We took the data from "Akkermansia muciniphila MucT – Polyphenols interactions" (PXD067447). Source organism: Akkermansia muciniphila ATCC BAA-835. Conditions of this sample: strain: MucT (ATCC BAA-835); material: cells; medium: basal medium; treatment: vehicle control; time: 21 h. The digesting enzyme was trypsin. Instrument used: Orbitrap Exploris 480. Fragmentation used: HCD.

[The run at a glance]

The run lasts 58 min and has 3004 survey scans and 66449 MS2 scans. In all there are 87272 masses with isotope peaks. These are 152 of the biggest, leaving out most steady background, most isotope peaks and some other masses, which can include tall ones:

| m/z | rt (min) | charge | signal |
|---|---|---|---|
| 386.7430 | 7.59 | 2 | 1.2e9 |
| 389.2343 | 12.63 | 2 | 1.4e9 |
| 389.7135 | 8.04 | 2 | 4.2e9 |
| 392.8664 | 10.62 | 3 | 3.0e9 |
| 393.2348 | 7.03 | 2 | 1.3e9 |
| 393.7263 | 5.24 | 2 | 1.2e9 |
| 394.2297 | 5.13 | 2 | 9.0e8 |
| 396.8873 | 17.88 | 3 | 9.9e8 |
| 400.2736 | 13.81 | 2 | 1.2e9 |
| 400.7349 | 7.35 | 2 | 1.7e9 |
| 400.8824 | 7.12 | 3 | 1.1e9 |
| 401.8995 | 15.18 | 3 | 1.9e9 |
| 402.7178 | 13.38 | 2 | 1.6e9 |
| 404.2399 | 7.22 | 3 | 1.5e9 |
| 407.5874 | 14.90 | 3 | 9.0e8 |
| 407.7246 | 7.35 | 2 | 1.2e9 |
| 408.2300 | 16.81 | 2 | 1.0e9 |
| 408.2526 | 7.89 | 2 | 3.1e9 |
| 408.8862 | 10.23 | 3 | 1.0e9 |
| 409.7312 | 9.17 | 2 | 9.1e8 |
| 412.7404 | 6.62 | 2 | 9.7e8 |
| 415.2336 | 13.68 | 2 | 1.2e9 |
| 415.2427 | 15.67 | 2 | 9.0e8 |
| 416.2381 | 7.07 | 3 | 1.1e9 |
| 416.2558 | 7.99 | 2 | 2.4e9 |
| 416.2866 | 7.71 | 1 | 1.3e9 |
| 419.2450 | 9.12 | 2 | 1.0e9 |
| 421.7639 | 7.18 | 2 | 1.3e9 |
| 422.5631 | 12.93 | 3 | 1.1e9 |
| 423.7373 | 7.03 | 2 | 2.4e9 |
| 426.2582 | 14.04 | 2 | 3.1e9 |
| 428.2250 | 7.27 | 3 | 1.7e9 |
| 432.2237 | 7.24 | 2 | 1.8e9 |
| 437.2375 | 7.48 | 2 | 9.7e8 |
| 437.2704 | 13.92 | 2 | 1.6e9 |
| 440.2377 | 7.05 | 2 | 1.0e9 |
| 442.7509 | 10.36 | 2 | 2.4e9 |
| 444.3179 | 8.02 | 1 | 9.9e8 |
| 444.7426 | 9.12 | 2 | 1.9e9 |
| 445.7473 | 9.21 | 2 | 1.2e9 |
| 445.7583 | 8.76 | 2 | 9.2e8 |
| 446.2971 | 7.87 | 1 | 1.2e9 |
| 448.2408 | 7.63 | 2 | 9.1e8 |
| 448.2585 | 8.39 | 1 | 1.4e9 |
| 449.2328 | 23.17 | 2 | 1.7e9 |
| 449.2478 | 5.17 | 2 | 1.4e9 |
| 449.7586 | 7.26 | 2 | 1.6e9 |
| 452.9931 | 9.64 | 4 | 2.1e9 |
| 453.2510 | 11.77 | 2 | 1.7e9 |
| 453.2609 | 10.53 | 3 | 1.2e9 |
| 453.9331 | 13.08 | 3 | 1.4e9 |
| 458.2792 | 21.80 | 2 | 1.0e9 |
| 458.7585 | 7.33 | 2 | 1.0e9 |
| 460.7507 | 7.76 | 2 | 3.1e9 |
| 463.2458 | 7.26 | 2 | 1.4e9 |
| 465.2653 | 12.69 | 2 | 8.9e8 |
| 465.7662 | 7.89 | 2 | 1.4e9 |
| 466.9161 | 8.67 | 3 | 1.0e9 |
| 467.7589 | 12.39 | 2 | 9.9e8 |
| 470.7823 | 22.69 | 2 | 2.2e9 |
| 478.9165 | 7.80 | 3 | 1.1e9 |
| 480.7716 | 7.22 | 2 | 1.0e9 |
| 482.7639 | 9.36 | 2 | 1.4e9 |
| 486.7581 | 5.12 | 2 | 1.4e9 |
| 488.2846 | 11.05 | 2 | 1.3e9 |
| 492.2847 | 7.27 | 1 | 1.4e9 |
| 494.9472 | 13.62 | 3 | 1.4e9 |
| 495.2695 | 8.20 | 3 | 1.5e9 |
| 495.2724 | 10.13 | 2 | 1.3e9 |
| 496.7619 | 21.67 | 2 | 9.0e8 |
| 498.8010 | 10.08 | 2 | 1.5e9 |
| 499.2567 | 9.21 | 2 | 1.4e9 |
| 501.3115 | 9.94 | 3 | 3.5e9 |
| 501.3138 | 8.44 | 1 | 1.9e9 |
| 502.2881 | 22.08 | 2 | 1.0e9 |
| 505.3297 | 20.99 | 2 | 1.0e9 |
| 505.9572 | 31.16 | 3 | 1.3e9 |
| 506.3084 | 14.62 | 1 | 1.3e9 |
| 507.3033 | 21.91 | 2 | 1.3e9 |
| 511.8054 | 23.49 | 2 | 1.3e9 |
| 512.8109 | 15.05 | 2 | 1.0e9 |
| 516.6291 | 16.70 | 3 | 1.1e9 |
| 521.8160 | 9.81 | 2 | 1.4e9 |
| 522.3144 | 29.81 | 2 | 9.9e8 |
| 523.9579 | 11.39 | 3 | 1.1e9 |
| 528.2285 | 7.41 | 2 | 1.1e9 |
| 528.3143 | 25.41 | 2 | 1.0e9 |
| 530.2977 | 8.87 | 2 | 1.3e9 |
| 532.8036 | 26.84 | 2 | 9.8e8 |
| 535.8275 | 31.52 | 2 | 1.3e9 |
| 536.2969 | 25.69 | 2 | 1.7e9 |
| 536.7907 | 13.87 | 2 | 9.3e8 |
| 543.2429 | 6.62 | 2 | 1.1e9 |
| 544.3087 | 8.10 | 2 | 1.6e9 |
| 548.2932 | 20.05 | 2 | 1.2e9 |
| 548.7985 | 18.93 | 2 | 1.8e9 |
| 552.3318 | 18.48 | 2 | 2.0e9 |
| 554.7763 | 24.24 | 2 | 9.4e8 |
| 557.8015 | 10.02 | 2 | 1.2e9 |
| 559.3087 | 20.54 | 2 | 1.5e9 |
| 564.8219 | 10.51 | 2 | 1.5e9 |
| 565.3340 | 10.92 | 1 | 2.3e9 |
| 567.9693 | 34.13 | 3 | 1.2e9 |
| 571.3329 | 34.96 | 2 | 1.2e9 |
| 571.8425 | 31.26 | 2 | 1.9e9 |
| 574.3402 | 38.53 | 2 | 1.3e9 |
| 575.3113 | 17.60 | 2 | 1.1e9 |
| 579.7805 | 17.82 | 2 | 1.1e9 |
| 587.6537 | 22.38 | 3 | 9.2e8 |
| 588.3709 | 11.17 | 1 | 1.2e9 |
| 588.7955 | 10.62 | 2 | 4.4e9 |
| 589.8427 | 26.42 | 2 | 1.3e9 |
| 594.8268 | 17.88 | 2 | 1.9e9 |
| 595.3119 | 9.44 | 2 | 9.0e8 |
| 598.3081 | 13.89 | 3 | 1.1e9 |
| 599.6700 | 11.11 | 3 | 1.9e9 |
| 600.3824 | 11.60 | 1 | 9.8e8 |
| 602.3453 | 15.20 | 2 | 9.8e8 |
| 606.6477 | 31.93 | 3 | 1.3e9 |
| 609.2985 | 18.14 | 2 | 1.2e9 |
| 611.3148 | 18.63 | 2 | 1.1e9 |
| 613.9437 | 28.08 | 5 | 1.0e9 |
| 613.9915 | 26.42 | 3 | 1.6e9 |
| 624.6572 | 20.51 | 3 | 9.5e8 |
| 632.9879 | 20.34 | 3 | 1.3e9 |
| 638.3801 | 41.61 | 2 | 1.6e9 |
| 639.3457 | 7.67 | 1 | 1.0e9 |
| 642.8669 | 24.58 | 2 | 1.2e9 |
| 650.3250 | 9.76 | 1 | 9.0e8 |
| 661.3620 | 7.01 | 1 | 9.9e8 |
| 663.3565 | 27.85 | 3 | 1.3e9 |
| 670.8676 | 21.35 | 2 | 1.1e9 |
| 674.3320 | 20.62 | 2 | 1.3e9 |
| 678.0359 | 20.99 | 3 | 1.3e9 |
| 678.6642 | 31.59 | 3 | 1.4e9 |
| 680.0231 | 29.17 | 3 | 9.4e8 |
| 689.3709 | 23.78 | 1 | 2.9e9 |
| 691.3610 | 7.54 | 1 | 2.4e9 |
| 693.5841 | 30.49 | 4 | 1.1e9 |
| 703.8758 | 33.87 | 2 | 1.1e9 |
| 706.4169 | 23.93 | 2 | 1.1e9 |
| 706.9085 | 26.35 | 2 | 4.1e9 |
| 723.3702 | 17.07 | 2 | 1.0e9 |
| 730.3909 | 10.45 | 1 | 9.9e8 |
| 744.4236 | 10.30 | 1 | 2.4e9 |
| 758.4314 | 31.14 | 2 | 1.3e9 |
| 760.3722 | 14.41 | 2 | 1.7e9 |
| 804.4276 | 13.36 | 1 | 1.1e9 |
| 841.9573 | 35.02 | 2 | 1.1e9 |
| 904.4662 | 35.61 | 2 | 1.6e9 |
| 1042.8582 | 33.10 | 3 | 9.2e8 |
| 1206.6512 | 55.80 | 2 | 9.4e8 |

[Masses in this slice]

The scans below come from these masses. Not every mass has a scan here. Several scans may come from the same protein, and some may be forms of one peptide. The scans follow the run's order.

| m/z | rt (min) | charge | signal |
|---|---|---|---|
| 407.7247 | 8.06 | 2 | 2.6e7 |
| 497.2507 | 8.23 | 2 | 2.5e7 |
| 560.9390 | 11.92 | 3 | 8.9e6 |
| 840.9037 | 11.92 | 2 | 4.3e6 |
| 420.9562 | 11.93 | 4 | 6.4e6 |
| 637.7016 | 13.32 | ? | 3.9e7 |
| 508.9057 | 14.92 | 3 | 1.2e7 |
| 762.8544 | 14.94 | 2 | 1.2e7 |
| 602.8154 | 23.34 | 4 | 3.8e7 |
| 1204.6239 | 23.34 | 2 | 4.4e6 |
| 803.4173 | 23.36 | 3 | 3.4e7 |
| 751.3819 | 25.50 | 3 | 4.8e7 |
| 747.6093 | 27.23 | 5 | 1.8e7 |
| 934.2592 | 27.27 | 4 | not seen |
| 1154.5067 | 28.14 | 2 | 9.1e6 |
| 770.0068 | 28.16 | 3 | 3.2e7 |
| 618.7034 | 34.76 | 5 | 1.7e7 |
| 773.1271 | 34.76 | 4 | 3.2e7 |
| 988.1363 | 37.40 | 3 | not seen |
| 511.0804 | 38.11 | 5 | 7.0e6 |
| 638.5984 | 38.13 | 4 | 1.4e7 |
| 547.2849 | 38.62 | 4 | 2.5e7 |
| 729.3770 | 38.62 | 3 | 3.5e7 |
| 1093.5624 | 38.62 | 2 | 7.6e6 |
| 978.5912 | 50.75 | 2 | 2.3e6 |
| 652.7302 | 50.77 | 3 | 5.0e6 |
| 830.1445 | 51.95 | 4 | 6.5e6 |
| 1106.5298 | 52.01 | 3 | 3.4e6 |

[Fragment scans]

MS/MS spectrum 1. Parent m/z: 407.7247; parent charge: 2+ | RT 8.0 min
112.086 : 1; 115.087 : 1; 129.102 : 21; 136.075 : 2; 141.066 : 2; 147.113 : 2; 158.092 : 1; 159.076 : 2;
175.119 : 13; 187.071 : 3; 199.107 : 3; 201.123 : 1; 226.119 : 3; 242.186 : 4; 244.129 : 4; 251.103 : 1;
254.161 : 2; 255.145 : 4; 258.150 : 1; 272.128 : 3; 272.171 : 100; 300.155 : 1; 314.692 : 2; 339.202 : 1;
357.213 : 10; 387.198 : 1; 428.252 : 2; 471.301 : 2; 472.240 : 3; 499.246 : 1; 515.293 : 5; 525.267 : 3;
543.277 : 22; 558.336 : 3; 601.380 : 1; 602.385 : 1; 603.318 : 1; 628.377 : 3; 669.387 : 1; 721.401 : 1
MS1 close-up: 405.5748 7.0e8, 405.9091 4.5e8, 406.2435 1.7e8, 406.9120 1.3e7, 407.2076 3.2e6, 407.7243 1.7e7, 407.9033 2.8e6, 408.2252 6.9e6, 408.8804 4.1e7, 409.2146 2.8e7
Interpreted peaks: y1 (175.119), y2 (272.171), y3 (387.198), y4 (515.293), y4++ (258.150), y5 (628.377), y5++ (314.692), b2 (187.071), b3 (300.155), b4 (428.252), b5 (543.277), y1-NH3 (158.092), y2-H2O (254.161), y2-NH3 (255.145), b5-H2O (525.267), a2 (159.076), internal IK (242.186), internal KD (244.129), internal DIK (357.213), internal DIKD (472.240), Imm-R-NH3 (112.086)
Candidates:
1. ADIKDPR [confident, 99%]
Protein: ATPase AAA-2 domain protein (Amuc_0059, B2ULB6)

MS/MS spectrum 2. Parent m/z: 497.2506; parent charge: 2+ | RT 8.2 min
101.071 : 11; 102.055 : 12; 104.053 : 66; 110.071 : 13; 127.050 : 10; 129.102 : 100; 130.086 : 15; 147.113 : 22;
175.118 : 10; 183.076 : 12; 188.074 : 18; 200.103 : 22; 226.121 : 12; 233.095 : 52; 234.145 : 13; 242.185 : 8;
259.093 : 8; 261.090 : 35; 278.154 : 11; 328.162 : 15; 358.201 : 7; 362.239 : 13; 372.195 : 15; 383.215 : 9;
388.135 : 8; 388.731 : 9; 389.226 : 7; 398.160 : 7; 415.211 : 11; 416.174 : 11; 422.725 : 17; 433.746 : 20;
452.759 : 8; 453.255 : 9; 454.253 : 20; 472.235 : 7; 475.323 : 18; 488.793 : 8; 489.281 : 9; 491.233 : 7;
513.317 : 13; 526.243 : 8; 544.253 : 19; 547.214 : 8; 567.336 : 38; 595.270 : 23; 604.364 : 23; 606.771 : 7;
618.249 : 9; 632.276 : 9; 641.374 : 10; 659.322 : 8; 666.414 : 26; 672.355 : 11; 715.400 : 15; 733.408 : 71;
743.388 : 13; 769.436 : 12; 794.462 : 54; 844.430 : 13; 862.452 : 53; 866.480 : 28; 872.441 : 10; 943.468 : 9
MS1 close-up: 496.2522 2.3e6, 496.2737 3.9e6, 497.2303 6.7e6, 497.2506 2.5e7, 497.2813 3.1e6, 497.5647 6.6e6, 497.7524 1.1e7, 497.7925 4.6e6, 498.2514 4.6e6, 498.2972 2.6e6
Interpreted peaks: y1 (147.113), y2 (234.145), y3 (362.239), y4 (475.323), y5 (604.364), y6 (733.408), y7 (862.452), b2 (261.090), y1-H2O (129.102), y1-NH3 (130.086), y6-H2O (715.400), y6-H2O++ (358.201), y7-H2O++ (422.725), a2 (233.095), internal EEE (388.135), Imm-E (102.055), Imm-M (104.053)
Candidates:
1. MEEELKSK [confident, 99%]
Protein: ATPase AAA-2 domain protein (Amuc_0059, B2ULB6)
Probably mixed in: AQQVLAHAR (2+, m/z 497.28): y1 (175.118), b2 (200.103), b3 (328.162), y3 (383.215), y4 (454.253), y5 (567.336), y7 (794.462)

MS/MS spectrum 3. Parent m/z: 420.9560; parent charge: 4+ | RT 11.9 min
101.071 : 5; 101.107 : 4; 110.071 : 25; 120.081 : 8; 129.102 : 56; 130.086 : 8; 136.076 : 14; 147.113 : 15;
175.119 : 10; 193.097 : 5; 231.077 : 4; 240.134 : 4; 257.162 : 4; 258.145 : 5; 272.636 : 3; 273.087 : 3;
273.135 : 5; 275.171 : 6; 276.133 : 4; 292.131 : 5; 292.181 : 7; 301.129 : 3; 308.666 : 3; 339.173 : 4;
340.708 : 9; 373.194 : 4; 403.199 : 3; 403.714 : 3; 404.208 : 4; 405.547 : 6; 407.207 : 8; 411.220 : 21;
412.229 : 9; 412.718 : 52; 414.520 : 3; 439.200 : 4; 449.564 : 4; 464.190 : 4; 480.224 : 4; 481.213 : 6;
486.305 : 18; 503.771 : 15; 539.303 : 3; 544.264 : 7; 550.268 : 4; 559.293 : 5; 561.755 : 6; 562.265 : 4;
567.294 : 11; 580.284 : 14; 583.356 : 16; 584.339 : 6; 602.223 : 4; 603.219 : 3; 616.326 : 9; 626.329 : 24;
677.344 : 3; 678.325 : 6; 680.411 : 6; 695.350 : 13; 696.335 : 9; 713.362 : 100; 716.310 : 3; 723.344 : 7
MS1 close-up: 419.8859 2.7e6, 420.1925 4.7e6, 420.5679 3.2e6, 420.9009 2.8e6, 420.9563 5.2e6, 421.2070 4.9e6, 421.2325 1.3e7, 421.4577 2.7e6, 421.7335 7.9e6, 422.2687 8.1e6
Interpreted peaks: y1 (175.119), y8++ (503.771), y10++ (616.326), y10+++ (411.220), y11+++ (449.564), b10++ (561.755), y9-NH3++ (559.293), Imm-Q (101.071), Imm-Y (136.076)
Candidates:
1. NGYDPQYGARPMRR [fairly confident, 90%]
Protein: ATPase AAA-2 domain protein (Amuc_0059, B2ULB6)
Probably mixed in: QSHGAVPPPTLR (3+, m/z 420.57): b5 (481.213), y4 (486.305), b6 (580.284), y5 (583.356), y6 (680.411)

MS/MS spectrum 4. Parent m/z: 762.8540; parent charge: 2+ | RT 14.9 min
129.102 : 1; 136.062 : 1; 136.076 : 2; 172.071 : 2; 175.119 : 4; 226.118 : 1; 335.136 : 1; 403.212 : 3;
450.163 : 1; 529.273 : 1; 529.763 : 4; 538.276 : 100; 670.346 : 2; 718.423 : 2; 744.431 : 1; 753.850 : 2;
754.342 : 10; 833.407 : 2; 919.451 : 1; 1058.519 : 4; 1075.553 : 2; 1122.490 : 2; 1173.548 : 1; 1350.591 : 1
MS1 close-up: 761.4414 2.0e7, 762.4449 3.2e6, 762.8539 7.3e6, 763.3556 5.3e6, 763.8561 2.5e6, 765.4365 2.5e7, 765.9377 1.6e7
Interpreted peaks: y1 (175.119), y3 (403.212), y9 (1075.553), y9++ (538.276), b2 (172.071), b3 (335.136), b4 (450.163), b10 (1122.490), b12 (1350.591), y6-NH3 (670.346), y7-NH3 (833.407), y9-NH3 (1058.519), y9-NH3++ (529.763), y10-NH3 (1173.548), prec-H2O++ (753.850), prec-NH3++ (754.342), internal PQ (226.118), Imm-Y (136.076)
Candidates:
1. NGYDPQYGARPMR [fairly confident, 90%]
Protein: ATPase AAA-2 domain protein (Amuc_0059, B2ULB6)

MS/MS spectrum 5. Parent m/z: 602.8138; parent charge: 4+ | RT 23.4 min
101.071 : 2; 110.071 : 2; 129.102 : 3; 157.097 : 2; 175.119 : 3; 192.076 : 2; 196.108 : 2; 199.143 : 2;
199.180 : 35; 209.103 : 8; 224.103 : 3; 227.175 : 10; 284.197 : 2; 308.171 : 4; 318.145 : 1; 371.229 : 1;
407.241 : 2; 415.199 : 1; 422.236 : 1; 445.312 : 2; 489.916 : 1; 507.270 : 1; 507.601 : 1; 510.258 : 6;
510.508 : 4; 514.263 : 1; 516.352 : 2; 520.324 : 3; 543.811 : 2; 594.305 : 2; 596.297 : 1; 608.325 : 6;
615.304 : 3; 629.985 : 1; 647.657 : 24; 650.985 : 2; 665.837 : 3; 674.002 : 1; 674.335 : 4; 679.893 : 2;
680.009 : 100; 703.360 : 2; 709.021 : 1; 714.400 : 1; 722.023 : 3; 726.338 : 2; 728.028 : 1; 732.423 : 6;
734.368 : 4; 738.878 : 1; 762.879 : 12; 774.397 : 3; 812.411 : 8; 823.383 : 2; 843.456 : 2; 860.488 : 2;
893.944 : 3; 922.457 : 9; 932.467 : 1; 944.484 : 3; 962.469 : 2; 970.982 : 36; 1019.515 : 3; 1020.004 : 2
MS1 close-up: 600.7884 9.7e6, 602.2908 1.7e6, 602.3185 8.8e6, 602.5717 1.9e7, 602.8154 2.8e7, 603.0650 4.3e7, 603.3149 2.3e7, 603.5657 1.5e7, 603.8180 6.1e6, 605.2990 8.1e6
Interpreted peaks: y1 (175.119), y11++ (608.325), y12++ (665.837), y13++ (734.368), y13+++ (489.916), y14++ (762.879), y15++ (812.411), y16++ (893.944), y16+++ (596.297), y17++ (922.457), y17+++ (615.304), y18++ (970.982), y18+++ (647.657), y19++ (1019.515), y19+++ (680.009), y20+++ (709.021), y21+++ (728.028), b2 (227.175), b3 (284.197), b4 (371.229), y18-NH3++ (962.469), a2 (199.180), internal VG-CO (129.102), internal VG (157.097), internal PGY (318.145), internal PPGY (415.199), internal PPGYV (514.263), Imm-Q (101.071), Imm-H (110.071)
Candidates:
1. LIGSPPGYVGHDEGGQLTEAVRR [confident, 99%]
Protein: ATPase AAA-2 domain protein (Amuc_0059, B2ULB6)
Probably mixed in: AHVVLPFHKEMDAAQESALGKK (4+, m/z 602.32): b2 (209.103), b3 (308.171), b4 (407.241), y4 (445.312), y5 (516.352), b5 (520.324), y7 (732.423), y8 (860.488)

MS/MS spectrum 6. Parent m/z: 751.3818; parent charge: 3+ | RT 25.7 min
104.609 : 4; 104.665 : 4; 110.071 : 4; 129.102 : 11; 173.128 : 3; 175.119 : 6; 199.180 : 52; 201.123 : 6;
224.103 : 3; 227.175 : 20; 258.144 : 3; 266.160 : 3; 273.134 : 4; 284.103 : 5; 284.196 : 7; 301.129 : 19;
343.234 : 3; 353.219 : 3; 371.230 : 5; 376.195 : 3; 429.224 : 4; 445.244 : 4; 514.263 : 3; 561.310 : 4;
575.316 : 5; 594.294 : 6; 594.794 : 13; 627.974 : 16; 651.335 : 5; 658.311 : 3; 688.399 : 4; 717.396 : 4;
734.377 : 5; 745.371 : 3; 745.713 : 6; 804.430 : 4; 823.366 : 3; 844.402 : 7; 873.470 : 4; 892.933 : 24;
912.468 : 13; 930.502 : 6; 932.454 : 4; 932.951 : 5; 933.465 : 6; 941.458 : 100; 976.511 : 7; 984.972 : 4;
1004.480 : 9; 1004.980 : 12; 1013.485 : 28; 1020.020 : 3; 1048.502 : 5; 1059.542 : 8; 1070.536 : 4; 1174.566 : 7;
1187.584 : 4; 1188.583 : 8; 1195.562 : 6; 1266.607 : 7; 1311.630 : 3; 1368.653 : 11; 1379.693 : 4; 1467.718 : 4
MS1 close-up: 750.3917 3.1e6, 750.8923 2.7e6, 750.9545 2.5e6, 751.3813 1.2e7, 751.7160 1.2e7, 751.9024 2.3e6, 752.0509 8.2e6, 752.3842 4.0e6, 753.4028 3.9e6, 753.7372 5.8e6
Compared with scan 5, this peptide measures about 156.10 Da lighter. Shared peaks include scan 5's b2, b3, b4 and y1. Shifted by that mass, divided by the ion's charge: that scan's y17++ to 844.402 (y16++ here), y18++ to 892.933 (y17++ here), y19++ to 941.458 (y18++ here).
Interpreted peaks: y1 (175.119), y5 (575.316), y6 (688.399), y8 (873.470), y9 (930.502), y10 (1059.542), y11 (1174.566), y12 (1311.630), y13 (1368.653), y14 (1467.718), y16++ (844.402), y17++ (892.933), y18++ (941.458), y19++ (984.972), y20++ (1013.485), b2 (227.175), b3 (284.196), b4 (371.230), y18-H2O++ (932.454), y18-NH3++ (932.951), y20-H2O++ (1004.480), y20-NH3++ (1004.980), b4-H2O (353.219), a2 (199.180), a4 (343.234), prec-H2O+++ (745.371), prec-NH3+++ (745.713), internal IGS (258.144), internal PPGYV (514.263), Imm-H (110.071)
Candidates:
1. LIGSPPGYVGHDEGGQLTEAVR [confident, 99%]
Protein: ATPase AAA-2 domain protein (Amuc_0059, B2ULB6)

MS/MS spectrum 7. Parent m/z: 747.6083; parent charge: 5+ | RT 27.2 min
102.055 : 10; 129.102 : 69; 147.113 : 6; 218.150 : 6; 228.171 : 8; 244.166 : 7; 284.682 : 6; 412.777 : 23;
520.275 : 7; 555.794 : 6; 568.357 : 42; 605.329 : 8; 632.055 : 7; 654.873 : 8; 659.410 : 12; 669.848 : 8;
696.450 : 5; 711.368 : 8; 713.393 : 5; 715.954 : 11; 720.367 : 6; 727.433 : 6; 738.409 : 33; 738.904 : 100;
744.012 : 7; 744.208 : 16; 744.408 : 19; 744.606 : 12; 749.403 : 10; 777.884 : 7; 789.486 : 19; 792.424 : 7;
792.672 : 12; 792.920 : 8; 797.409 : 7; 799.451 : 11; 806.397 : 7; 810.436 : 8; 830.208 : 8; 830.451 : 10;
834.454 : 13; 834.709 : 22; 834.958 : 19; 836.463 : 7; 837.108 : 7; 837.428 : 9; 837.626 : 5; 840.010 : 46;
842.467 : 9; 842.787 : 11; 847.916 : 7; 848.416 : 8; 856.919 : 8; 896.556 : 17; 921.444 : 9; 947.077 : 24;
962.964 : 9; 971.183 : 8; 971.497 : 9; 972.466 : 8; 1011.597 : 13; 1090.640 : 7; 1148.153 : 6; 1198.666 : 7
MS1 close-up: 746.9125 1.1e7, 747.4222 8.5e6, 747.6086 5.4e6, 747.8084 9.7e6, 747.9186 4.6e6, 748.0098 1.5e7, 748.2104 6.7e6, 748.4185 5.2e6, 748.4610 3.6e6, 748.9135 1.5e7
Interpreted peaks: y1 (147.113), y2 (244.166), y5 (568.357), y5++ (284.682), y6 (696.450), y7++ (412.777), y11++ (659.410), y12++ (715.954), y13++ (789.486), y14++ (840.010), y15++ (896.556), y16++ (947.077), y17++ (1011.597), y19++ (1090.640), y19+++ (727.433), y20++ (1148.153), y21++ (1198.666), y21+++ (799.451), y22+++ (842.467), b8 (797.409), b10++ (520.275), b11++ (555.794), b12++ (605.329), b13++ (669.848), b14++ (720.367), b15++ (777.884), b16++ (806.397), b17++ (856.919), b18++ (921.444), y1-H2O (129.102), b14-H2O++ (711.368), b17-H2O++ (847.916), b17-NH3++ (848.416), b19-H2O++ (962.964), prec-H2O^5 (744.012), prec-NH3^5 (744.208), internal VK (228.171), Imm-E (102.055), prec-NH3^5 13C (744.408), prec-NH3^5 13C2 (744.606)
Candidates:
1. GDVKPGDKIEAVETDGTETLTFLHIKDKKPARPK [confident, 99%]
Protein: ATPase AAA-2 domain protein (Amuc_0059, B2ULB6)

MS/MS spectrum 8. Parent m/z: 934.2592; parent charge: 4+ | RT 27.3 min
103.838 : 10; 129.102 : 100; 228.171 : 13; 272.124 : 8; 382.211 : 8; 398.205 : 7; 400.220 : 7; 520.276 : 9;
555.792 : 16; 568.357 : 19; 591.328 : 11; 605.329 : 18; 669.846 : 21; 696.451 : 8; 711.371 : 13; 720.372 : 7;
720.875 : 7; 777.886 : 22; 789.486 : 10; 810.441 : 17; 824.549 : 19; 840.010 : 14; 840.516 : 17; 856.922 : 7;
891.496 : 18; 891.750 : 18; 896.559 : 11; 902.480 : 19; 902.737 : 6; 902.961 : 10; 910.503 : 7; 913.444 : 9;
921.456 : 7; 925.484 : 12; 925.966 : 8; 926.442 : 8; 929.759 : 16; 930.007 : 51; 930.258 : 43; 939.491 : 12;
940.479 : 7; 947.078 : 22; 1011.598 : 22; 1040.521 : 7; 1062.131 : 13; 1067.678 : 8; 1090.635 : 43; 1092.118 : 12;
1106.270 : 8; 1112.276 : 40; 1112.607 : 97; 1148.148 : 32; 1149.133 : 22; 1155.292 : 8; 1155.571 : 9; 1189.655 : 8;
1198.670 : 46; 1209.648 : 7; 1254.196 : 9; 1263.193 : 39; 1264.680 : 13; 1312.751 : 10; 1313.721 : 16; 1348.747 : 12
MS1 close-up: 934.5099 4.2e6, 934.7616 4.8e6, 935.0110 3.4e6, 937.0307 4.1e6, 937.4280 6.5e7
Same neutral mass as scan 7, in a different charge state and at about the same time. The peaks in common include scan 7's y13++, y14++, y15++, y16++, y17++, y19++, y20++ and y21++.
Interpreted peaks: y5 (568.357), y6 (696.451), y7 (824.549), y9 (1067.678), y13++ (789.486), y14++ (840.010), y15++ (896.559), y16++ (947.078), y17++ (1011.598), y18++ (1062.131), y19++ (1090.635), y20++ (1148.148), y21++ (1198.670), y22++ (1263.193), b3 (272.124), b4 (400.220), b9 (910.503), b10++ (520.276), b11++ (555.792), b12 (1209.648), b12++ (605.329), b13++ (669.846), b14++ (720.372), b15++ (777.886), b17++ (856.922), y1-H2O (129.102), y21-H2O++ (1189.655), y22-H2O++ (1254.196), b4-H2O (382.211), b14-H2O++ (711.371), prec-H2O++++ (929.759), prec-NH3++++ (930.007), internal VK (228.171), internal KPGD (398.205), b14++ 13C (720.875), y14++ 13C (840.516), prec-NH3++++ 13C (930.258)
Candidates:
1. GDVKPGDKIEAVETDGTETLTFLHIKDKKPARPK [confident, 99%]
Protein: ATPase AAA-2 domain protein (Amuc_0059, B2ULB6)

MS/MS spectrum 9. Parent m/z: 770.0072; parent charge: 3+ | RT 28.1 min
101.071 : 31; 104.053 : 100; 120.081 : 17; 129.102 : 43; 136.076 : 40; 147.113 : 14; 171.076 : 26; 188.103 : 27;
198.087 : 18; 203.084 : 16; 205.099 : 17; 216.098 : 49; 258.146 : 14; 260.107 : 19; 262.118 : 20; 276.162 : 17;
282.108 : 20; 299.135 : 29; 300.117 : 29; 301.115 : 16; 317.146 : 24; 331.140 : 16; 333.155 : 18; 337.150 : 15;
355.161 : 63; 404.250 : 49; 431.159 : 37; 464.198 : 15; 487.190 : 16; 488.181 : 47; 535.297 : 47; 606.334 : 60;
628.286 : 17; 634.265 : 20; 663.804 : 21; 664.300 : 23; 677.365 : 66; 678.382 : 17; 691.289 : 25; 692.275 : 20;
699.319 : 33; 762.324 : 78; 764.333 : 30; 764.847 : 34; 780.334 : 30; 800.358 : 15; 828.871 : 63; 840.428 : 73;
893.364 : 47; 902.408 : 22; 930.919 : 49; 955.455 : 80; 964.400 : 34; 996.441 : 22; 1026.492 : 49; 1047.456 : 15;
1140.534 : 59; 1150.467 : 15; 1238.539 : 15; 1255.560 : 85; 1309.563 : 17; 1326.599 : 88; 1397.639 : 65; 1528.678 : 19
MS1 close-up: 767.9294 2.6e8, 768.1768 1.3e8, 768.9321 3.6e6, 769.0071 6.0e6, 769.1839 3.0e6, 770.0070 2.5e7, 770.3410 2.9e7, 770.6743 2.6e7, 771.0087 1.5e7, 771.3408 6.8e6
Interpreted peaks: y1 (147.113), y3 (404.250), y5 (606.334), y6 (677.365), y7 (840.428), y8 (955.455), y9 (1026.492), y10 (1140.534), y11 (1255.560), y11++ (628.286), y12 (1326.599), y12++ (663.804), y13 (1397.639), y13++ (699.319), y14 (1528.678), y14++ (764.847), y15++ (800.358), y16++ (828.871), y17++ (902.408), y18++ (930.919), y19++ (996.441), b2 (216.098), b3 (317.146), b8 (780.334), y1-H2O (129.102), y2-H2O (258.146), y11-NH3 (1238.539), y12-NH3 (1309.563), b2-H2O (198.087), b3-H2O (299.135), b3-NH3 (300.117), b4-NH3 (431.159), b5-NH3 (488.181), b6-H2O (634.265), b7-H2O (691.289), b7-NH3 (692.275), b8-H2O (762.324), b9-H2O (893.364), b10-H2O (964.400), b12-H2O (1150.467), a1 (101.071), a2 (188.103), prec-NH3+++ (764.333), internal AM (203.084), internal GF (205.099), internal GAM (260.107), internal GFG (262.118), internal ADN (301.115), internal GFGA (333.155), Imm-M (104.053), Imm-F (120.081), Imm-Y (136.076), y12++ 13C (664.300)
Candidates:
1. QSTMGFGAMAADNADYAAMKEK [confident, 99%]
Protein: ATPase AAA-2 domain protein (Amuc_0059, B2ULB6)

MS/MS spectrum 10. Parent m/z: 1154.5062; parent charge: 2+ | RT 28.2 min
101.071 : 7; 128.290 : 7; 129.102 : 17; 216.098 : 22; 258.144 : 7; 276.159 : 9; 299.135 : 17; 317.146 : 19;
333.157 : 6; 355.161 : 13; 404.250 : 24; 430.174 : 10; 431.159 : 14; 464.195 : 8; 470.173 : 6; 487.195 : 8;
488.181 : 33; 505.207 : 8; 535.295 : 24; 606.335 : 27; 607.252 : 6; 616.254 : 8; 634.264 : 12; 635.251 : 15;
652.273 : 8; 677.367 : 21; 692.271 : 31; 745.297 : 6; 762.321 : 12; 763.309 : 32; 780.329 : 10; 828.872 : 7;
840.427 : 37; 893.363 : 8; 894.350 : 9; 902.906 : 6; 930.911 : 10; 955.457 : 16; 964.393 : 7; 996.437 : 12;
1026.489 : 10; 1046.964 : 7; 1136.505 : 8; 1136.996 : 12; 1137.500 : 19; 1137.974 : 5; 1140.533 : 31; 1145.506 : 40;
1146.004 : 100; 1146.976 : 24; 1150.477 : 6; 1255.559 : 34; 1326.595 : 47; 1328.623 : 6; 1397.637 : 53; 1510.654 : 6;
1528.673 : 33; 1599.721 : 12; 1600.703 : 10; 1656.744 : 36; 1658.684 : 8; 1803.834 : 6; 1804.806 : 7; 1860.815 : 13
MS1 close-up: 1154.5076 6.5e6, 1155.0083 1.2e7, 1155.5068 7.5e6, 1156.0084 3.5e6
Same neutral mass as scan 9, in a different charge state and at about the same time. Recurring here: scan 9's y10, y11, y12, y13, y14, y16++, y18++ and y19++.
Interpreted peaks: y2 (276.159), y3 (404.250), y4 (535.295), y5 (606.335), y6 (677.367), y7 (840.427), y8 (955.457), y9 (1026.489), y10 (1140.533), y11 (1255.559), y12 (1326.595), y13 (1397.637), y14 (1528.673), y15 (1599.721), y16 (1656.744), y16++ (828.872), y17 (1803.834), y18 (1860.815), y18++ (930.911), y19++ (996.437), y20++ (1046.964), b2 (216.098), b3 (317.146), b5 (505.207), b6 (652.273), b8 (780.329), y1-H2O (129.102), y2-H2O (258.144), y14-H2O (1510.654), b3-H2O (299.135), b4-H2O (430.174), b4-NH3 (431.159), b5-H2O (487.195), b5-NH3 (488.181), b6-H2O (634.264), b6-NH3 (635.251), b7-NH3 (692.271), b8-H2O (762.321), b8-NH3 (763.309), b9-H2O (893.363), b9-NH3 (894.350), b10-H2O (964.393), b12-H2O (1150.477), a1 (101.071), prec-H2O++ (1145.506), prec-NH3++ (1146.004), internal GFGA (333.157)
Candidates:
1. QSTMGFGAMAADNADYAAMKEK [confident, 99%]
Protein: ATPase AAA-2 domain protein (Amuc_0059, B2ULB6)

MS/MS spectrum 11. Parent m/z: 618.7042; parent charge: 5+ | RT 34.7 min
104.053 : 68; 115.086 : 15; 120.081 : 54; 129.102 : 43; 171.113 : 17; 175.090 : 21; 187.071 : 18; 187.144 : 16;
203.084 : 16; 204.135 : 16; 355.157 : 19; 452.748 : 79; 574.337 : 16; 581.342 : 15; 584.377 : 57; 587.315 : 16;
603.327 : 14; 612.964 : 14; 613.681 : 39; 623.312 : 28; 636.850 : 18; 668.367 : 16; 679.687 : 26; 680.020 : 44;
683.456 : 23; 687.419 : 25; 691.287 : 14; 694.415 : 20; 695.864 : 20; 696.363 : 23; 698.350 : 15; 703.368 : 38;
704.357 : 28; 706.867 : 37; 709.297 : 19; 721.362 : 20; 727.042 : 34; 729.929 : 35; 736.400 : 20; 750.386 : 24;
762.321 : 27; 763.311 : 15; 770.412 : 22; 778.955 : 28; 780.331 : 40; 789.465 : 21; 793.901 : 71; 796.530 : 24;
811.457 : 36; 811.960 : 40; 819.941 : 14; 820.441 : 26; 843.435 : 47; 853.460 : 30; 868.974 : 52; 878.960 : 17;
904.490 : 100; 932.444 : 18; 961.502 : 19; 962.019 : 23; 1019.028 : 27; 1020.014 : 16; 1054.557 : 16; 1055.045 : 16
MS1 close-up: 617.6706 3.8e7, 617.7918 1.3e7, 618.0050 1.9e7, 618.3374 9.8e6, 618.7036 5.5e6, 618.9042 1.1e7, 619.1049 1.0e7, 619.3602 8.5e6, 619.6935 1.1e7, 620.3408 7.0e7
Compared with scan 9, this peptide measures about 781.48 Da heavier. Shared peaks include scan 9's b8. Moved by the same mass, divided by the ion's charge: that scan's y11++ to 1019.028 (y18++ here), y12++ to 1054.557 (y19++ here).
Interpreted peaks: y5 (574.337), y6 (687.419), y12++ (694.415), y13++ (729.929), y14++ (811.457), y15++ (868.974), y16++ (904.490), y16+++ (603.327), y17++ (961.502), y18++ (1019.028), y18+++ (679.687), y19++ (1054.557), y19+++ (703.368), y20+++ (727.042), b7 (709.297), b8 (780.331), y1-H2O (129.102), b7-H2O (691.287), b8-H2O (762.321), b8-NH3 (763.311), Imm-M (104.053), Imm-F (120.081), y18+++ 13C (680.020), y14++ 13C (811.960)
Candidates:
1. QSTMGFGAMAADNADYAAMKEKILEAARK [fairly confident, 90%]
Protein: ATPase AAA-2 domain protein (Amuc_0059, B2ULB6)

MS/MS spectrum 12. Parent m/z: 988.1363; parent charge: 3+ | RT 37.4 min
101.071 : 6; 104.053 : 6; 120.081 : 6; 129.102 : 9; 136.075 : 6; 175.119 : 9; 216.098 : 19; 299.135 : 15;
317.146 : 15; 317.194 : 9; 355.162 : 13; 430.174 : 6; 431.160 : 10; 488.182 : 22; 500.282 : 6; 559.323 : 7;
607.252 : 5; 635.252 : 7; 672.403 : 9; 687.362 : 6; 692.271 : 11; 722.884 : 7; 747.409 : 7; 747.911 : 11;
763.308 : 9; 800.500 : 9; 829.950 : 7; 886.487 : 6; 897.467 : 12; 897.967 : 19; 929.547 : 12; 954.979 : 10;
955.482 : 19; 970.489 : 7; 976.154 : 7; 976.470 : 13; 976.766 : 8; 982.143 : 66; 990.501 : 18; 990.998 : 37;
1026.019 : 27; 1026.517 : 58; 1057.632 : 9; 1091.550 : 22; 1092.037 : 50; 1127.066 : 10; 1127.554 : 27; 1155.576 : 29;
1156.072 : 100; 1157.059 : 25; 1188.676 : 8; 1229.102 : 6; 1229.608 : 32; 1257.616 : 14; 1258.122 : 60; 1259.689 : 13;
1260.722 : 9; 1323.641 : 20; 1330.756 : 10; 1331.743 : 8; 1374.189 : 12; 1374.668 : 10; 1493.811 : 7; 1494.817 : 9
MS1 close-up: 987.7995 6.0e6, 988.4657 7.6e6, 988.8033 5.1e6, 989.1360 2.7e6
Interpreted peaks: y1 (175.119), y3 (317.194), y5 (559.323), y6 (672.403), y7 (800.500), y8 (929.547), y9 (1057.632), y10 (1188.676), y12 (1330.756), y13 (1493.811), y13++ (747.409), y16++ (897.467), y17++ (954.979), y18++ (990.501), y19++ (1026.019), y20++ (1091.550), y21++ (1127.066), y22++ (1155.576), y23++ (1229.102), y24++ (1257.616), b2 (216.098), b3 (317.146), b3-H2O (299.135), b4-H2O (430.174), b4-NH3 (431.160), b5-NH3 (488.182), b6-NH3 (635.252), b7-NH3 (692.271), b8-NH3 (763.308), a1 (101.071), prec-NH3+++ (982.143), Imm-M (104.053), Imm-F (120.081), Imm-Y (136.075), y13++ 13C (747.911), y16++ 13C (897.967), y17++ 13C (955.482), y18++ 13C (990.998), y19++ 13C (1026.517), y22++ 13C (1156.072), y23++ 13C (1229.608), y24++ 13C (1258.122), y13 13C (1494.817)
Candidates:
1. QSTMGFGAMAADNADYAAMKEKILEAAR at M+1 [fairly confident, 90%]
Protein: ATPase AAA-2 domain protein (Amuc_0059, B2ULB6)

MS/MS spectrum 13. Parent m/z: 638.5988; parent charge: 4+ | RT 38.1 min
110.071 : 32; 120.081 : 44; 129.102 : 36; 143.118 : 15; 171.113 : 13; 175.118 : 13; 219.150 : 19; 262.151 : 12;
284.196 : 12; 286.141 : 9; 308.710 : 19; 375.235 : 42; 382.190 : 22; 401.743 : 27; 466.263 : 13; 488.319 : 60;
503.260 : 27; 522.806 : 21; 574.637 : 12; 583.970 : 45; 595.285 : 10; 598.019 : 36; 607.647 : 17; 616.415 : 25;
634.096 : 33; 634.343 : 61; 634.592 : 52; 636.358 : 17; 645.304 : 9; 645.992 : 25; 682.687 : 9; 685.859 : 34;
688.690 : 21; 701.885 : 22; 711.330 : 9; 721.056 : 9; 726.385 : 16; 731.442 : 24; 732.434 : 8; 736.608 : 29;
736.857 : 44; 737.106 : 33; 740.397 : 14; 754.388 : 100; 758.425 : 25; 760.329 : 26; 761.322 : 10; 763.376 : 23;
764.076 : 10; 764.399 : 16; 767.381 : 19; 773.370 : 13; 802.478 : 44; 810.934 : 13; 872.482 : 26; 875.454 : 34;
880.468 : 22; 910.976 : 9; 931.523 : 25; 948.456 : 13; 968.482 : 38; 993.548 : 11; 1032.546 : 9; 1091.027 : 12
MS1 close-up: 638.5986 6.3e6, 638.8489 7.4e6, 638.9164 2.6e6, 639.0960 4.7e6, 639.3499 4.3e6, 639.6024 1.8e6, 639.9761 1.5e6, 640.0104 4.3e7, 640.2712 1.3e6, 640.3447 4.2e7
Interpreted peaks: y1 (175.118), y2 (262.151), y3 (375.235), y4 (488.319), y5 (616.415), y5++ (308.710), y6 (731.442), y7 (802.478), y7++ (401.743), y8 (931.523), y8++ (466.263), y9++ (522.806), y15+++ (598.019), y16+++ (636.358), b5 (645.304), b6 (760.329), b11++ (685.859), b12++ (754.388), b12+++ (503.260), b13++ (810.934), b14++ (875.454), b14+++ (583.970), b15++ (910.976), b15+++ (607.647), b16++ (968.482), b16+++ (645.992), b17+++ (688.690), b18+++ (726.385), b19+++ (764.076), prec-H2O++++ (634.096), prec-NH3++++ (634.343), Imm-H (110.071), prec-NH3++++ 13C (634.592)
Candidates:
1. MLERDDLERIVHLEADKLISR [confident, 99%]
Protein: ATPase AAA-2 domain protein (Amuc_0059, B2ULB6)

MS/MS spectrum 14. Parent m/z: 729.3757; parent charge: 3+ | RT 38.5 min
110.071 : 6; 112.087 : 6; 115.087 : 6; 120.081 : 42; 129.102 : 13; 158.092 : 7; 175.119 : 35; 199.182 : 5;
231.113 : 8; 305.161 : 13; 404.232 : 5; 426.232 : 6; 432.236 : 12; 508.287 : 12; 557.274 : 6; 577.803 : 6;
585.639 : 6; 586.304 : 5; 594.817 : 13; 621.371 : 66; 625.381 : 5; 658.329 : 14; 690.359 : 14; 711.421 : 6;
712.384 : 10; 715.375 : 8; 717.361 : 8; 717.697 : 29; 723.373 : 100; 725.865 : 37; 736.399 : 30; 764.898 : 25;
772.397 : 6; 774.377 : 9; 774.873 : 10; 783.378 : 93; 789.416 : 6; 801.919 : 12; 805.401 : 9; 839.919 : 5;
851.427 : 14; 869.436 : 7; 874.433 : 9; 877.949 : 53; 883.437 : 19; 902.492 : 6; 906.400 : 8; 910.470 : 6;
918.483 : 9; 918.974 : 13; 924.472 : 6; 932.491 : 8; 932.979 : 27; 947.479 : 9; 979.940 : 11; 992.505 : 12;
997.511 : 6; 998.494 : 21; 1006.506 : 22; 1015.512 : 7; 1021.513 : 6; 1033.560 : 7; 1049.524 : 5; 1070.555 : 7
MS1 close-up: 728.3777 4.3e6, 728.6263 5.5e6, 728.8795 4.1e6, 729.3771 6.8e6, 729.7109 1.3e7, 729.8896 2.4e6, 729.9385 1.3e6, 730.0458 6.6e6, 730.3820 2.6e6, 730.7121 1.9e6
Interpreted peaks: y1 (175.119), y4 (508.287), y5 (621.371), y6 (736.399), y7 (851.427), y8 (998.494), y9++ (577.803), y12++ (764.898), y14++ (877.949), b3 (432.236), b5 (658.329), b6 (805.401), b7 (918.483), b9++ (594.817), b11++ (725.865), b12++ (783.378), b13++ (839.919), b14++ (883.437), b15++ (932.979), b16++ (1006.506), y1-NH3 (158.092), y2-NH3 (305.161), y3-NH3 (404.232), y14-NH3++ (869.436), y15-NH3++ (947.479), b9-NH3++ (586.304), b12-H2O++ (774.377), b12-NH3++ (774.873), b14-H2O++ (874.433), prec-H2O+++ (723.373), Imm-R-NH3 (112.087), Imm-F (120.081)
Candidates:
1. QFRPEFLNRFDDISVFR [confident, 99%]
Protein: ATPase AAA-2 domain protein (Amuc_0059, B2ULB6)

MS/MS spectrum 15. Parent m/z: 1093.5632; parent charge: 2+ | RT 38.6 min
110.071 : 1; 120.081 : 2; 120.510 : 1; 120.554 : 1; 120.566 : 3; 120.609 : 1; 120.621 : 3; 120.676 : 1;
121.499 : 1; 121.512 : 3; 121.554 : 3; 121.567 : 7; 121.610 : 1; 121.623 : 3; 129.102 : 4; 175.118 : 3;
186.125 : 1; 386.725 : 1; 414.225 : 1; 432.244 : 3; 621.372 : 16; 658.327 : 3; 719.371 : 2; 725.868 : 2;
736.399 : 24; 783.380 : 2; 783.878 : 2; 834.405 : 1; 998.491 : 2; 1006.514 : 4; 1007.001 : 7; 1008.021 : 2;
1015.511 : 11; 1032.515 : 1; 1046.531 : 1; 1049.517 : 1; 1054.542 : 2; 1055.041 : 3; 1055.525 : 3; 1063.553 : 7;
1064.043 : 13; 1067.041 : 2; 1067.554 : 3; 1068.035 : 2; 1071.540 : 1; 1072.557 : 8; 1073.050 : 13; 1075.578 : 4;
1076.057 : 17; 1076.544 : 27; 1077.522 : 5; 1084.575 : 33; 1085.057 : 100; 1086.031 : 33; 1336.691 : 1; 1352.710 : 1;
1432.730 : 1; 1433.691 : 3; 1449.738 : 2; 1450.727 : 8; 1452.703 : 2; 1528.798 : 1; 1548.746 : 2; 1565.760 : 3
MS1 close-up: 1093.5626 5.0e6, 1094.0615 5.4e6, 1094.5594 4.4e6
The same neutral mass as scan 14, in a different charge state and at about the same time. The peaks in common include that scan's b5, b11++, b12++, b16++, y1, y5, y6 and y8.
Interpreted peaks: y1 (175.118), y5 (621.372), y6 (736.399), y8 (998.491), y12 (1528.798), b3 (432.244), b5 (658.327), b8 (1032.515), b11 (1450.727), b11++ (725.868), b12 (1565.760), b12++ (783.380), b16++ (1006.514), y6-NH3 (719.371), y7-NH3 (834.405), b3-H2O (414.225), b8-NH3 (1015.511), b11-H2O (1432.730), b11-NH3 (1433.691), b12-NH3 (1548.746), prec-H2O++ (1084.575), prec-NH3++ (1085.057), Imm-F (120.081), b12++ 13C (783.878)
Candidates:
1. QFRPEFLNRFDDISVFR [fairly confident, 90%]
Protein: ATPase AAA-2 domain protein (Amuc_0059, B2ULB6)

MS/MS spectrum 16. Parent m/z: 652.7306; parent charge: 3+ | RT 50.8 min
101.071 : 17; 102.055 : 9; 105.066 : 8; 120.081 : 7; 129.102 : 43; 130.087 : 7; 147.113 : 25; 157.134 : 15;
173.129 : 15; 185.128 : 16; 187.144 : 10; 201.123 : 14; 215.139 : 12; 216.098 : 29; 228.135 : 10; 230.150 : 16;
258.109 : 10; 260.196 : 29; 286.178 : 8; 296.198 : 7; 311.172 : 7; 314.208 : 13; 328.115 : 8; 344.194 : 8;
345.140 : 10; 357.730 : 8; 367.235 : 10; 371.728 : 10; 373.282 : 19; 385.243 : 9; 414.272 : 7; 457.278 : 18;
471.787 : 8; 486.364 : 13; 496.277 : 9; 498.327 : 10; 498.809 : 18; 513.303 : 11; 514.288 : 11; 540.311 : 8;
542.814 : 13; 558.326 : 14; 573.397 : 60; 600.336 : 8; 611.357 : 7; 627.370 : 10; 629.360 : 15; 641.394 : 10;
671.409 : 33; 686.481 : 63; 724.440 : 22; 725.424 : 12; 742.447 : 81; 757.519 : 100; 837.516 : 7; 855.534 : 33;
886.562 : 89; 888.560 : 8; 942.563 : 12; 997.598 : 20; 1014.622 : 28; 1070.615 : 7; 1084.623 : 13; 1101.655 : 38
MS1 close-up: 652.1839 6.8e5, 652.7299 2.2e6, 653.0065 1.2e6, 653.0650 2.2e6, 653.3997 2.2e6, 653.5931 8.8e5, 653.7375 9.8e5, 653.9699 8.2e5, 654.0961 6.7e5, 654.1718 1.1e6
Interpreted peaks: y1 (147.113), y2 (260.196), y3 (373.282), y3++ (187.144), y4 (486.364), y5 (573.397), y6 (686.481), y7 (757.519), y8 (886.562), y9 (1014.622), y10 (1101.655), b2 (230.150), b3 (344.194), b4 (457.278), b5 (558.326), b6 (671.409), b7 (742.447), b7++ (371.728), b8 (855.534), b9 (942.563), b9++ (471.787), b10 (1070.615), b11++ (600.336), y1-H2O (129.102), y1-NH3 (130.087), y9-NH3 (997.598), y9-H2O++ (498.809), y10-NH3 (1084.623), y10-NH3++ (542.814), b5-H2O (540.311), b7-H2O (724.440), b7-NH3 (725.424), b8-H2O (837.516), internal LA-CO (157.134), internal LS-CO (173.129), internal LA (185.128), internal LS (201.123), internal IT (215.139), internal SQ (216.098), internal NI (228.135), internal QE (258.109), internal TLA (286.178), internal LSL-H2O (296.198), internal LSL (314.208), internal SQE (345.140), internal LALS (385.243), Imm-Q (101.071), Imm-E (102.055)
Candidates:
1. TKNITLALSQEALSLIIK [confident, 99%]
Protein: ATPase AAA-2 domain protein (Amuc_0059, B2ULB6)

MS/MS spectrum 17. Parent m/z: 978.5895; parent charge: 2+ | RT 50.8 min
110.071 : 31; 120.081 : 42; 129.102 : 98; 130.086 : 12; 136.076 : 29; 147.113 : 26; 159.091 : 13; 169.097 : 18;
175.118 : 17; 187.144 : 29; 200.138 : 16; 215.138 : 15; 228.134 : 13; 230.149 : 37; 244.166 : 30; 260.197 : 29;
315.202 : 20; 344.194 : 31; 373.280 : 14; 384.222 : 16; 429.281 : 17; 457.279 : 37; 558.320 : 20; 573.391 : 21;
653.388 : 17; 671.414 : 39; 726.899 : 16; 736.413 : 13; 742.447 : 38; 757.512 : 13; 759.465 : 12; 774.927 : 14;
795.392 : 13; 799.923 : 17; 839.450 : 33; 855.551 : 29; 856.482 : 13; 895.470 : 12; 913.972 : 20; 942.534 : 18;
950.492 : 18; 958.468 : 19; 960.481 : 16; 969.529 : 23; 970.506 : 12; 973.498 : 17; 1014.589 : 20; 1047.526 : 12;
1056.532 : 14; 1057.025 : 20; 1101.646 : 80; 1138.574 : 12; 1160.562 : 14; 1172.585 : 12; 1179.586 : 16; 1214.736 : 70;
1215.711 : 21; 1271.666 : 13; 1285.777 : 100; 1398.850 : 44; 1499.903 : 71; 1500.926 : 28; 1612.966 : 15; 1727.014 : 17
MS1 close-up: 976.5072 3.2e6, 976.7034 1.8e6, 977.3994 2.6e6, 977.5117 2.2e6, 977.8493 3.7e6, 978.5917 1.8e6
The same neutral mass as scan 16, at another charge and at about the same time. The peaks in common include that scan's b6, b7, y1, y2, y3, y5, y7 and y10.
Interpreted peaks: y1 (147.113), y2 (260.197), y3 (373.280), y5 (573.391), y7 (757.512), y10 (1101.646), y11 (1214.736), y12 (1285.777), y13 (1398.850), y14 (1499.903), y15 (1612.966), y16 (1727.014), b2 (230.149), b3 (344.194), b4 (457.279), b5 (558.320), b6 (671.414), b7 (742.447), y1-H2O (129.102), y1-NH3 (130.086), b6-H2O (653.388), b14-H2O++ (726.899), a4 (429.281), internal IT-CO (187.144), internal NI-CO (200.138), internal IT (215.138), internal NI (228.134)
Candidates:
1. TKNITLALSQEALSLIIK [confident, 99%]
Protein: ATPase AAA-2 domain protein (Amuc_0059, B2ULB6)

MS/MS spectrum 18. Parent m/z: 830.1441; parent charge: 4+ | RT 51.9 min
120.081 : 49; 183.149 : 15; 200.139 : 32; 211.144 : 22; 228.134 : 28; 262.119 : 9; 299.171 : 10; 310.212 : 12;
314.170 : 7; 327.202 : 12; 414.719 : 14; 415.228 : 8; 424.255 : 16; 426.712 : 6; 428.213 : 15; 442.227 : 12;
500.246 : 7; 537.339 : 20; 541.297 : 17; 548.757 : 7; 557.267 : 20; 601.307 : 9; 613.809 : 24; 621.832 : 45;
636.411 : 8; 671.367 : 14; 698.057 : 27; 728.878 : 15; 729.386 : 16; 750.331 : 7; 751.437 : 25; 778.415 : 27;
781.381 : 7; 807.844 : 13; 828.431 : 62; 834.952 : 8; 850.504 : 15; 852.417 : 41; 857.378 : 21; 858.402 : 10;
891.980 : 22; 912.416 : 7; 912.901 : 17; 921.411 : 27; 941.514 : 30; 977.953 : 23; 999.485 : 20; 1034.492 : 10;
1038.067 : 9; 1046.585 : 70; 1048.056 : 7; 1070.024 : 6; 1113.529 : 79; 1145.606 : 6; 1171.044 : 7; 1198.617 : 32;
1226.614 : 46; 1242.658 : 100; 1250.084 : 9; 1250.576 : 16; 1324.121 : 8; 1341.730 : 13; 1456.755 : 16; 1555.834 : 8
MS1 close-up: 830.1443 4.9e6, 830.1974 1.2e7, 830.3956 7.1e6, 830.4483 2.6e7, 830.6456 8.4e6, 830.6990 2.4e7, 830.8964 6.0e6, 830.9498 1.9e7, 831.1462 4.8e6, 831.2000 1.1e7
Interpreted peaks: y5 (601.307), y6 (729.386), y12++ (750.331), y13++ (807.844), y14++ (857.378), y15++ (921.411), y16++ (977.953), y17++ (1034.492), y18++ (1070.024), y20++ (1171.044), y22++ (1250.084), b2 (228.134), b3 (299.171), b4 (428.213), b5 (541.297), b12 (1250.576), y15-H2O++ (912.416), y15-NH3++ (912.901), b8-H2O (858.402), a2 (200.139), internal LAE (314.170), Imm-F (120.081)
Candidates:
1. NLAEIMFGTSDALIQVDMSEYMEKHTTSR [confident, 98%]
Protein: ATPase AAA-2 domain protein (Amuc_0059, B2ULB6)
Probably mixed in: FIRFCNAFNIPLVNLVDVPGFLPGKNQER (4+, m/z 830.20): b6 (781.381), y7 (828.431), b7 (852.417), y8 (941.514), b8 (999.485), b9 (1113.529), y10 (1145.606), b10 (1226.614), y11 (1242.658), y12 (1341.730), y13 (1456.755)

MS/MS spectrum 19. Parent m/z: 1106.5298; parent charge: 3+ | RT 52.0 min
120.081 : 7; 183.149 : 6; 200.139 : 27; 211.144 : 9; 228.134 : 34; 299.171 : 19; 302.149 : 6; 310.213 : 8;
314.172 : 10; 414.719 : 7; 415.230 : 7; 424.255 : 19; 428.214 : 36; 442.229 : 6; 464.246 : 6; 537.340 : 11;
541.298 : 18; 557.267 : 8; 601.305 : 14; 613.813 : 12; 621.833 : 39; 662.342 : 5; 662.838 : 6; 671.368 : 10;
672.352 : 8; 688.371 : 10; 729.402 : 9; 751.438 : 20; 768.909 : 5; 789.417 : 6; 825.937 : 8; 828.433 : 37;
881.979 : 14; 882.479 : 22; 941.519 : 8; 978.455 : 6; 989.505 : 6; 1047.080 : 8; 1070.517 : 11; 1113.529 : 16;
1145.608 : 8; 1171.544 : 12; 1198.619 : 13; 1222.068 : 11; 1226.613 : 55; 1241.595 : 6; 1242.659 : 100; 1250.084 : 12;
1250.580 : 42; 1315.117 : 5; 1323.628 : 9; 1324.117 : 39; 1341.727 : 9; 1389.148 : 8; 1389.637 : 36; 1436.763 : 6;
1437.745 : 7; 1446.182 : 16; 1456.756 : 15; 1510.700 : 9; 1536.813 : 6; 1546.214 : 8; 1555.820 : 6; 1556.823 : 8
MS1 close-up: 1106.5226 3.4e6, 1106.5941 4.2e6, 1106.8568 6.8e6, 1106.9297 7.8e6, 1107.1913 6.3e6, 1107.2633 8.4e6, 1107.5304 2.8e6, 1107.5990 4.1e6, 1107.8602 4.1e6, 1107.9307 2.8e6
Same neutral mass as scan 18, in a different charge state and at about the same time. Recurring here: scan 18's b2, b3, b4, b5, b12, y5, y6 and y22++.
Interpreted peaks: y4 (464.246), y5 (601.305), y6 (729.402), y22++ (1250.084), y23++ (1323.628), y24++ (1389.148), b2 (228.134), b3 (299.171), b4 (428.214), b5 (541.298), b12 (1250.580), y23-NH3++ (1315.117), a2 (200.139), internal LAE (314.172), Imm-F (120.081)
Candidates:
1. NLAEIMFGTSDALIQVDMSEYMEKHTTSR [leaning, 70%]
2. NLAEIMFGTADALIQVDM[Oxidation]SEYMEKHTTSR [doubtful, 20%]
The evidence is split between these peptides.
Protein: ATPase AAA-2 domain protein (Amuc_0059, B2ULB6), if the peptide is right
Probably mixed in: FIRFCNAFNIPLVNLVDVPGFLPGKNQER (3+, m/z 1106.59): y7 (828.433), y8 (941.519), b9 (1113.529), y10 (1145.608), b10 (1226.613), y11 (1242.659), y12 (1341.727), y13 (1456.756), y14 (1555.820)

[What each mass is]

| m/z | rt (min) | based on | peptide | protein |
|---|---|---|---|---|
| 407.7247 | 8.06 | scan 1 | ADIKDPR | ATPase AAA-2 domain protein (B2ULB6) |
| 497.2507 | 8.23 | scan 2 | MEEELKSK | ATPase AAA-2 domain protein (B2ULB6) |
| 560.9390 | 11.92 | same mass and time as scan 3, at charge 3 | NGYDPQYGARPMRR | ATPase AAA-2 domain protein (B2ULB6) |
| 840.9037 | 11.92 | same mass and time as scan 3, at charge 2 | NGYDPQYGARPMRR | ATPase AAA-2 domain protein (B2ULB6) |
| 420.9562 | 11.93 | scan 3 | NGYDPQYGARPMRR | ATPase AAA-2 domain protein (B2ULB6) |
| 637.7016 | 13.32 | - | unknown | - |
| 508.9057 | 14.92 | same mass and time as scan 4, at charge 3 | NGYDPQYGARPMR | ATPase AAA-2 domain protein (B2ULB6) |
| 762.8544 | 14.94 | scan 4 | NGYDPQYGARPMR | ATPase AAA-2 domain protein (B2ULB6) |
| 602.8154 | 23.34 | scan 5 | LIGSPPGYVGHDEGGQLTEAVRR | ATPase AAA-2 domain protein (B2ULB6) |
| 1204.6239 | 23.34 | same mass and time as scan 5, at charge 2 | LIGSPPGYVGHDEGGQLTEAVRR | ATPase AAA-2 domain protein (B2ULB6) |
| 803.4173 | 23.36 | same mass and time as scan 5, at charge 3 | LIGSPPGYVGHDEGGQLTEAVRR | ATPase AAA-2 domain protein (B2ULB6) |
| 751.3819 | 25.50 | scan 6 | LIGSPPGYVGHDEGGQLTEAVR | ATPase AAA-2 domain protein (B2ULB6) |
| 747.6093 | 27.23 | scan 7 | GDVKPGDKIEAVETDGTETLTFLHIKDKKPARPK | ATPase AAA-2 domain protein (B2ULB6) |
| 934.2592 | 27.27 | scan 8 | GDVKPGDKIEAVETDGTETLTFLHIKDKKPARPK | ATPase AAA-2 domain protein (B2ULB6) |
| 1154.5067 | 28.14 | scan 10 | QSTMGFGAMAADNADYAAMKEK | ATPase AAA-2 domain protein (B2ULB6) |
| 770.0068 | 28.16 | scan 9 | QSTMGFGAMAADNADYAAMKEK | ATPase AAA-2 domain protein (B2ULB6) |
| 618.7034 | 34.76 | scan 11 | QSTMGFGAMAADNADYAAMKEKILEAARK | ATPase AAA-2 domain protein (B2ULB6) |
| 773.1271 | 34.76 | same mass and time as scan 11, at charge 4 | QSTMGFGAMAADNADYAAMKEKILEAARK | ATPase AAA-2 domain protein (B2ULB6) |
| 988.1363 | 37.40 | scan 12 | QSTMGFGAMAADNADYAAMKEKILEAAR at M+1 | ATPase AAA-2 domain protein (B2ULB6) |
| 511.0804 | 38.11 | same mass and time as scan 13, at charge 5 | MLERDDLERIVHLEADKLISR | ATPase AAA-2 domain protein (B2ULB6) |
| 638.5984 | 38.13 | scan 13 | MLERDDLERIVHLEADKLISR | ATPase AAA-2 domain protein (B2ULB6) |
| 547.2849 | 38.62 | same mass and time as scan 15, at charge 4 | QFRPEFLNRFDDISVFR | ATPase AAA-2 domain protein (B2ULB6) |
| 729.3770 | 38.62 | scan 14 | QFRPEFLNRFDDISVFR | ATPase AAA-2 domain protein (B2ULB6) |
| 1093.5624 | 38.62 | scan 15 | QFRPEFLNRFDDISVFR | ATPase AAA-2 domain protein (B2ULB6) |
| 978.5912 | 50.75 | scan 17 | TKNITLALSQEALSLIIK | ATPase AAA-2 domain protein (B2ULB6) |
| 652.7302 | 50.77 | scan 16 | TKNITLALSQEALSLIIK | ATPase AAA-2 domain protein (B2ULB6) |
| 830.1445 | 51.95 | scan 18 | NLAEIMFGTSDALIQVDMSEYMEKHTTSR | ATPase AAA-2 domain protein (B2ULB6) |
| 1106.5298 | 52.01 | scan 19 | NLAEIMFGTSDALIQVDMSEYMEKHTTSR (uncertain) | ATPase AAA-2 domain protein (B2ULB6), if the peptide is right |

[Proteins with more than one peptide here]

- Scans 1, 2, 3, 4, 5, 6, 7, 8, 9, 10, 11, 12, 13, 14, 15, 16, 17 and 18: 14 peptides of ATPase AAA-2 domain protein (Amuc_0059, B2ULB6). These scans cover residues 531-538, 558-564, 586-637, 697-763, 766-797 and 814-847 of its 860 residues. Scan 19 may belong here too.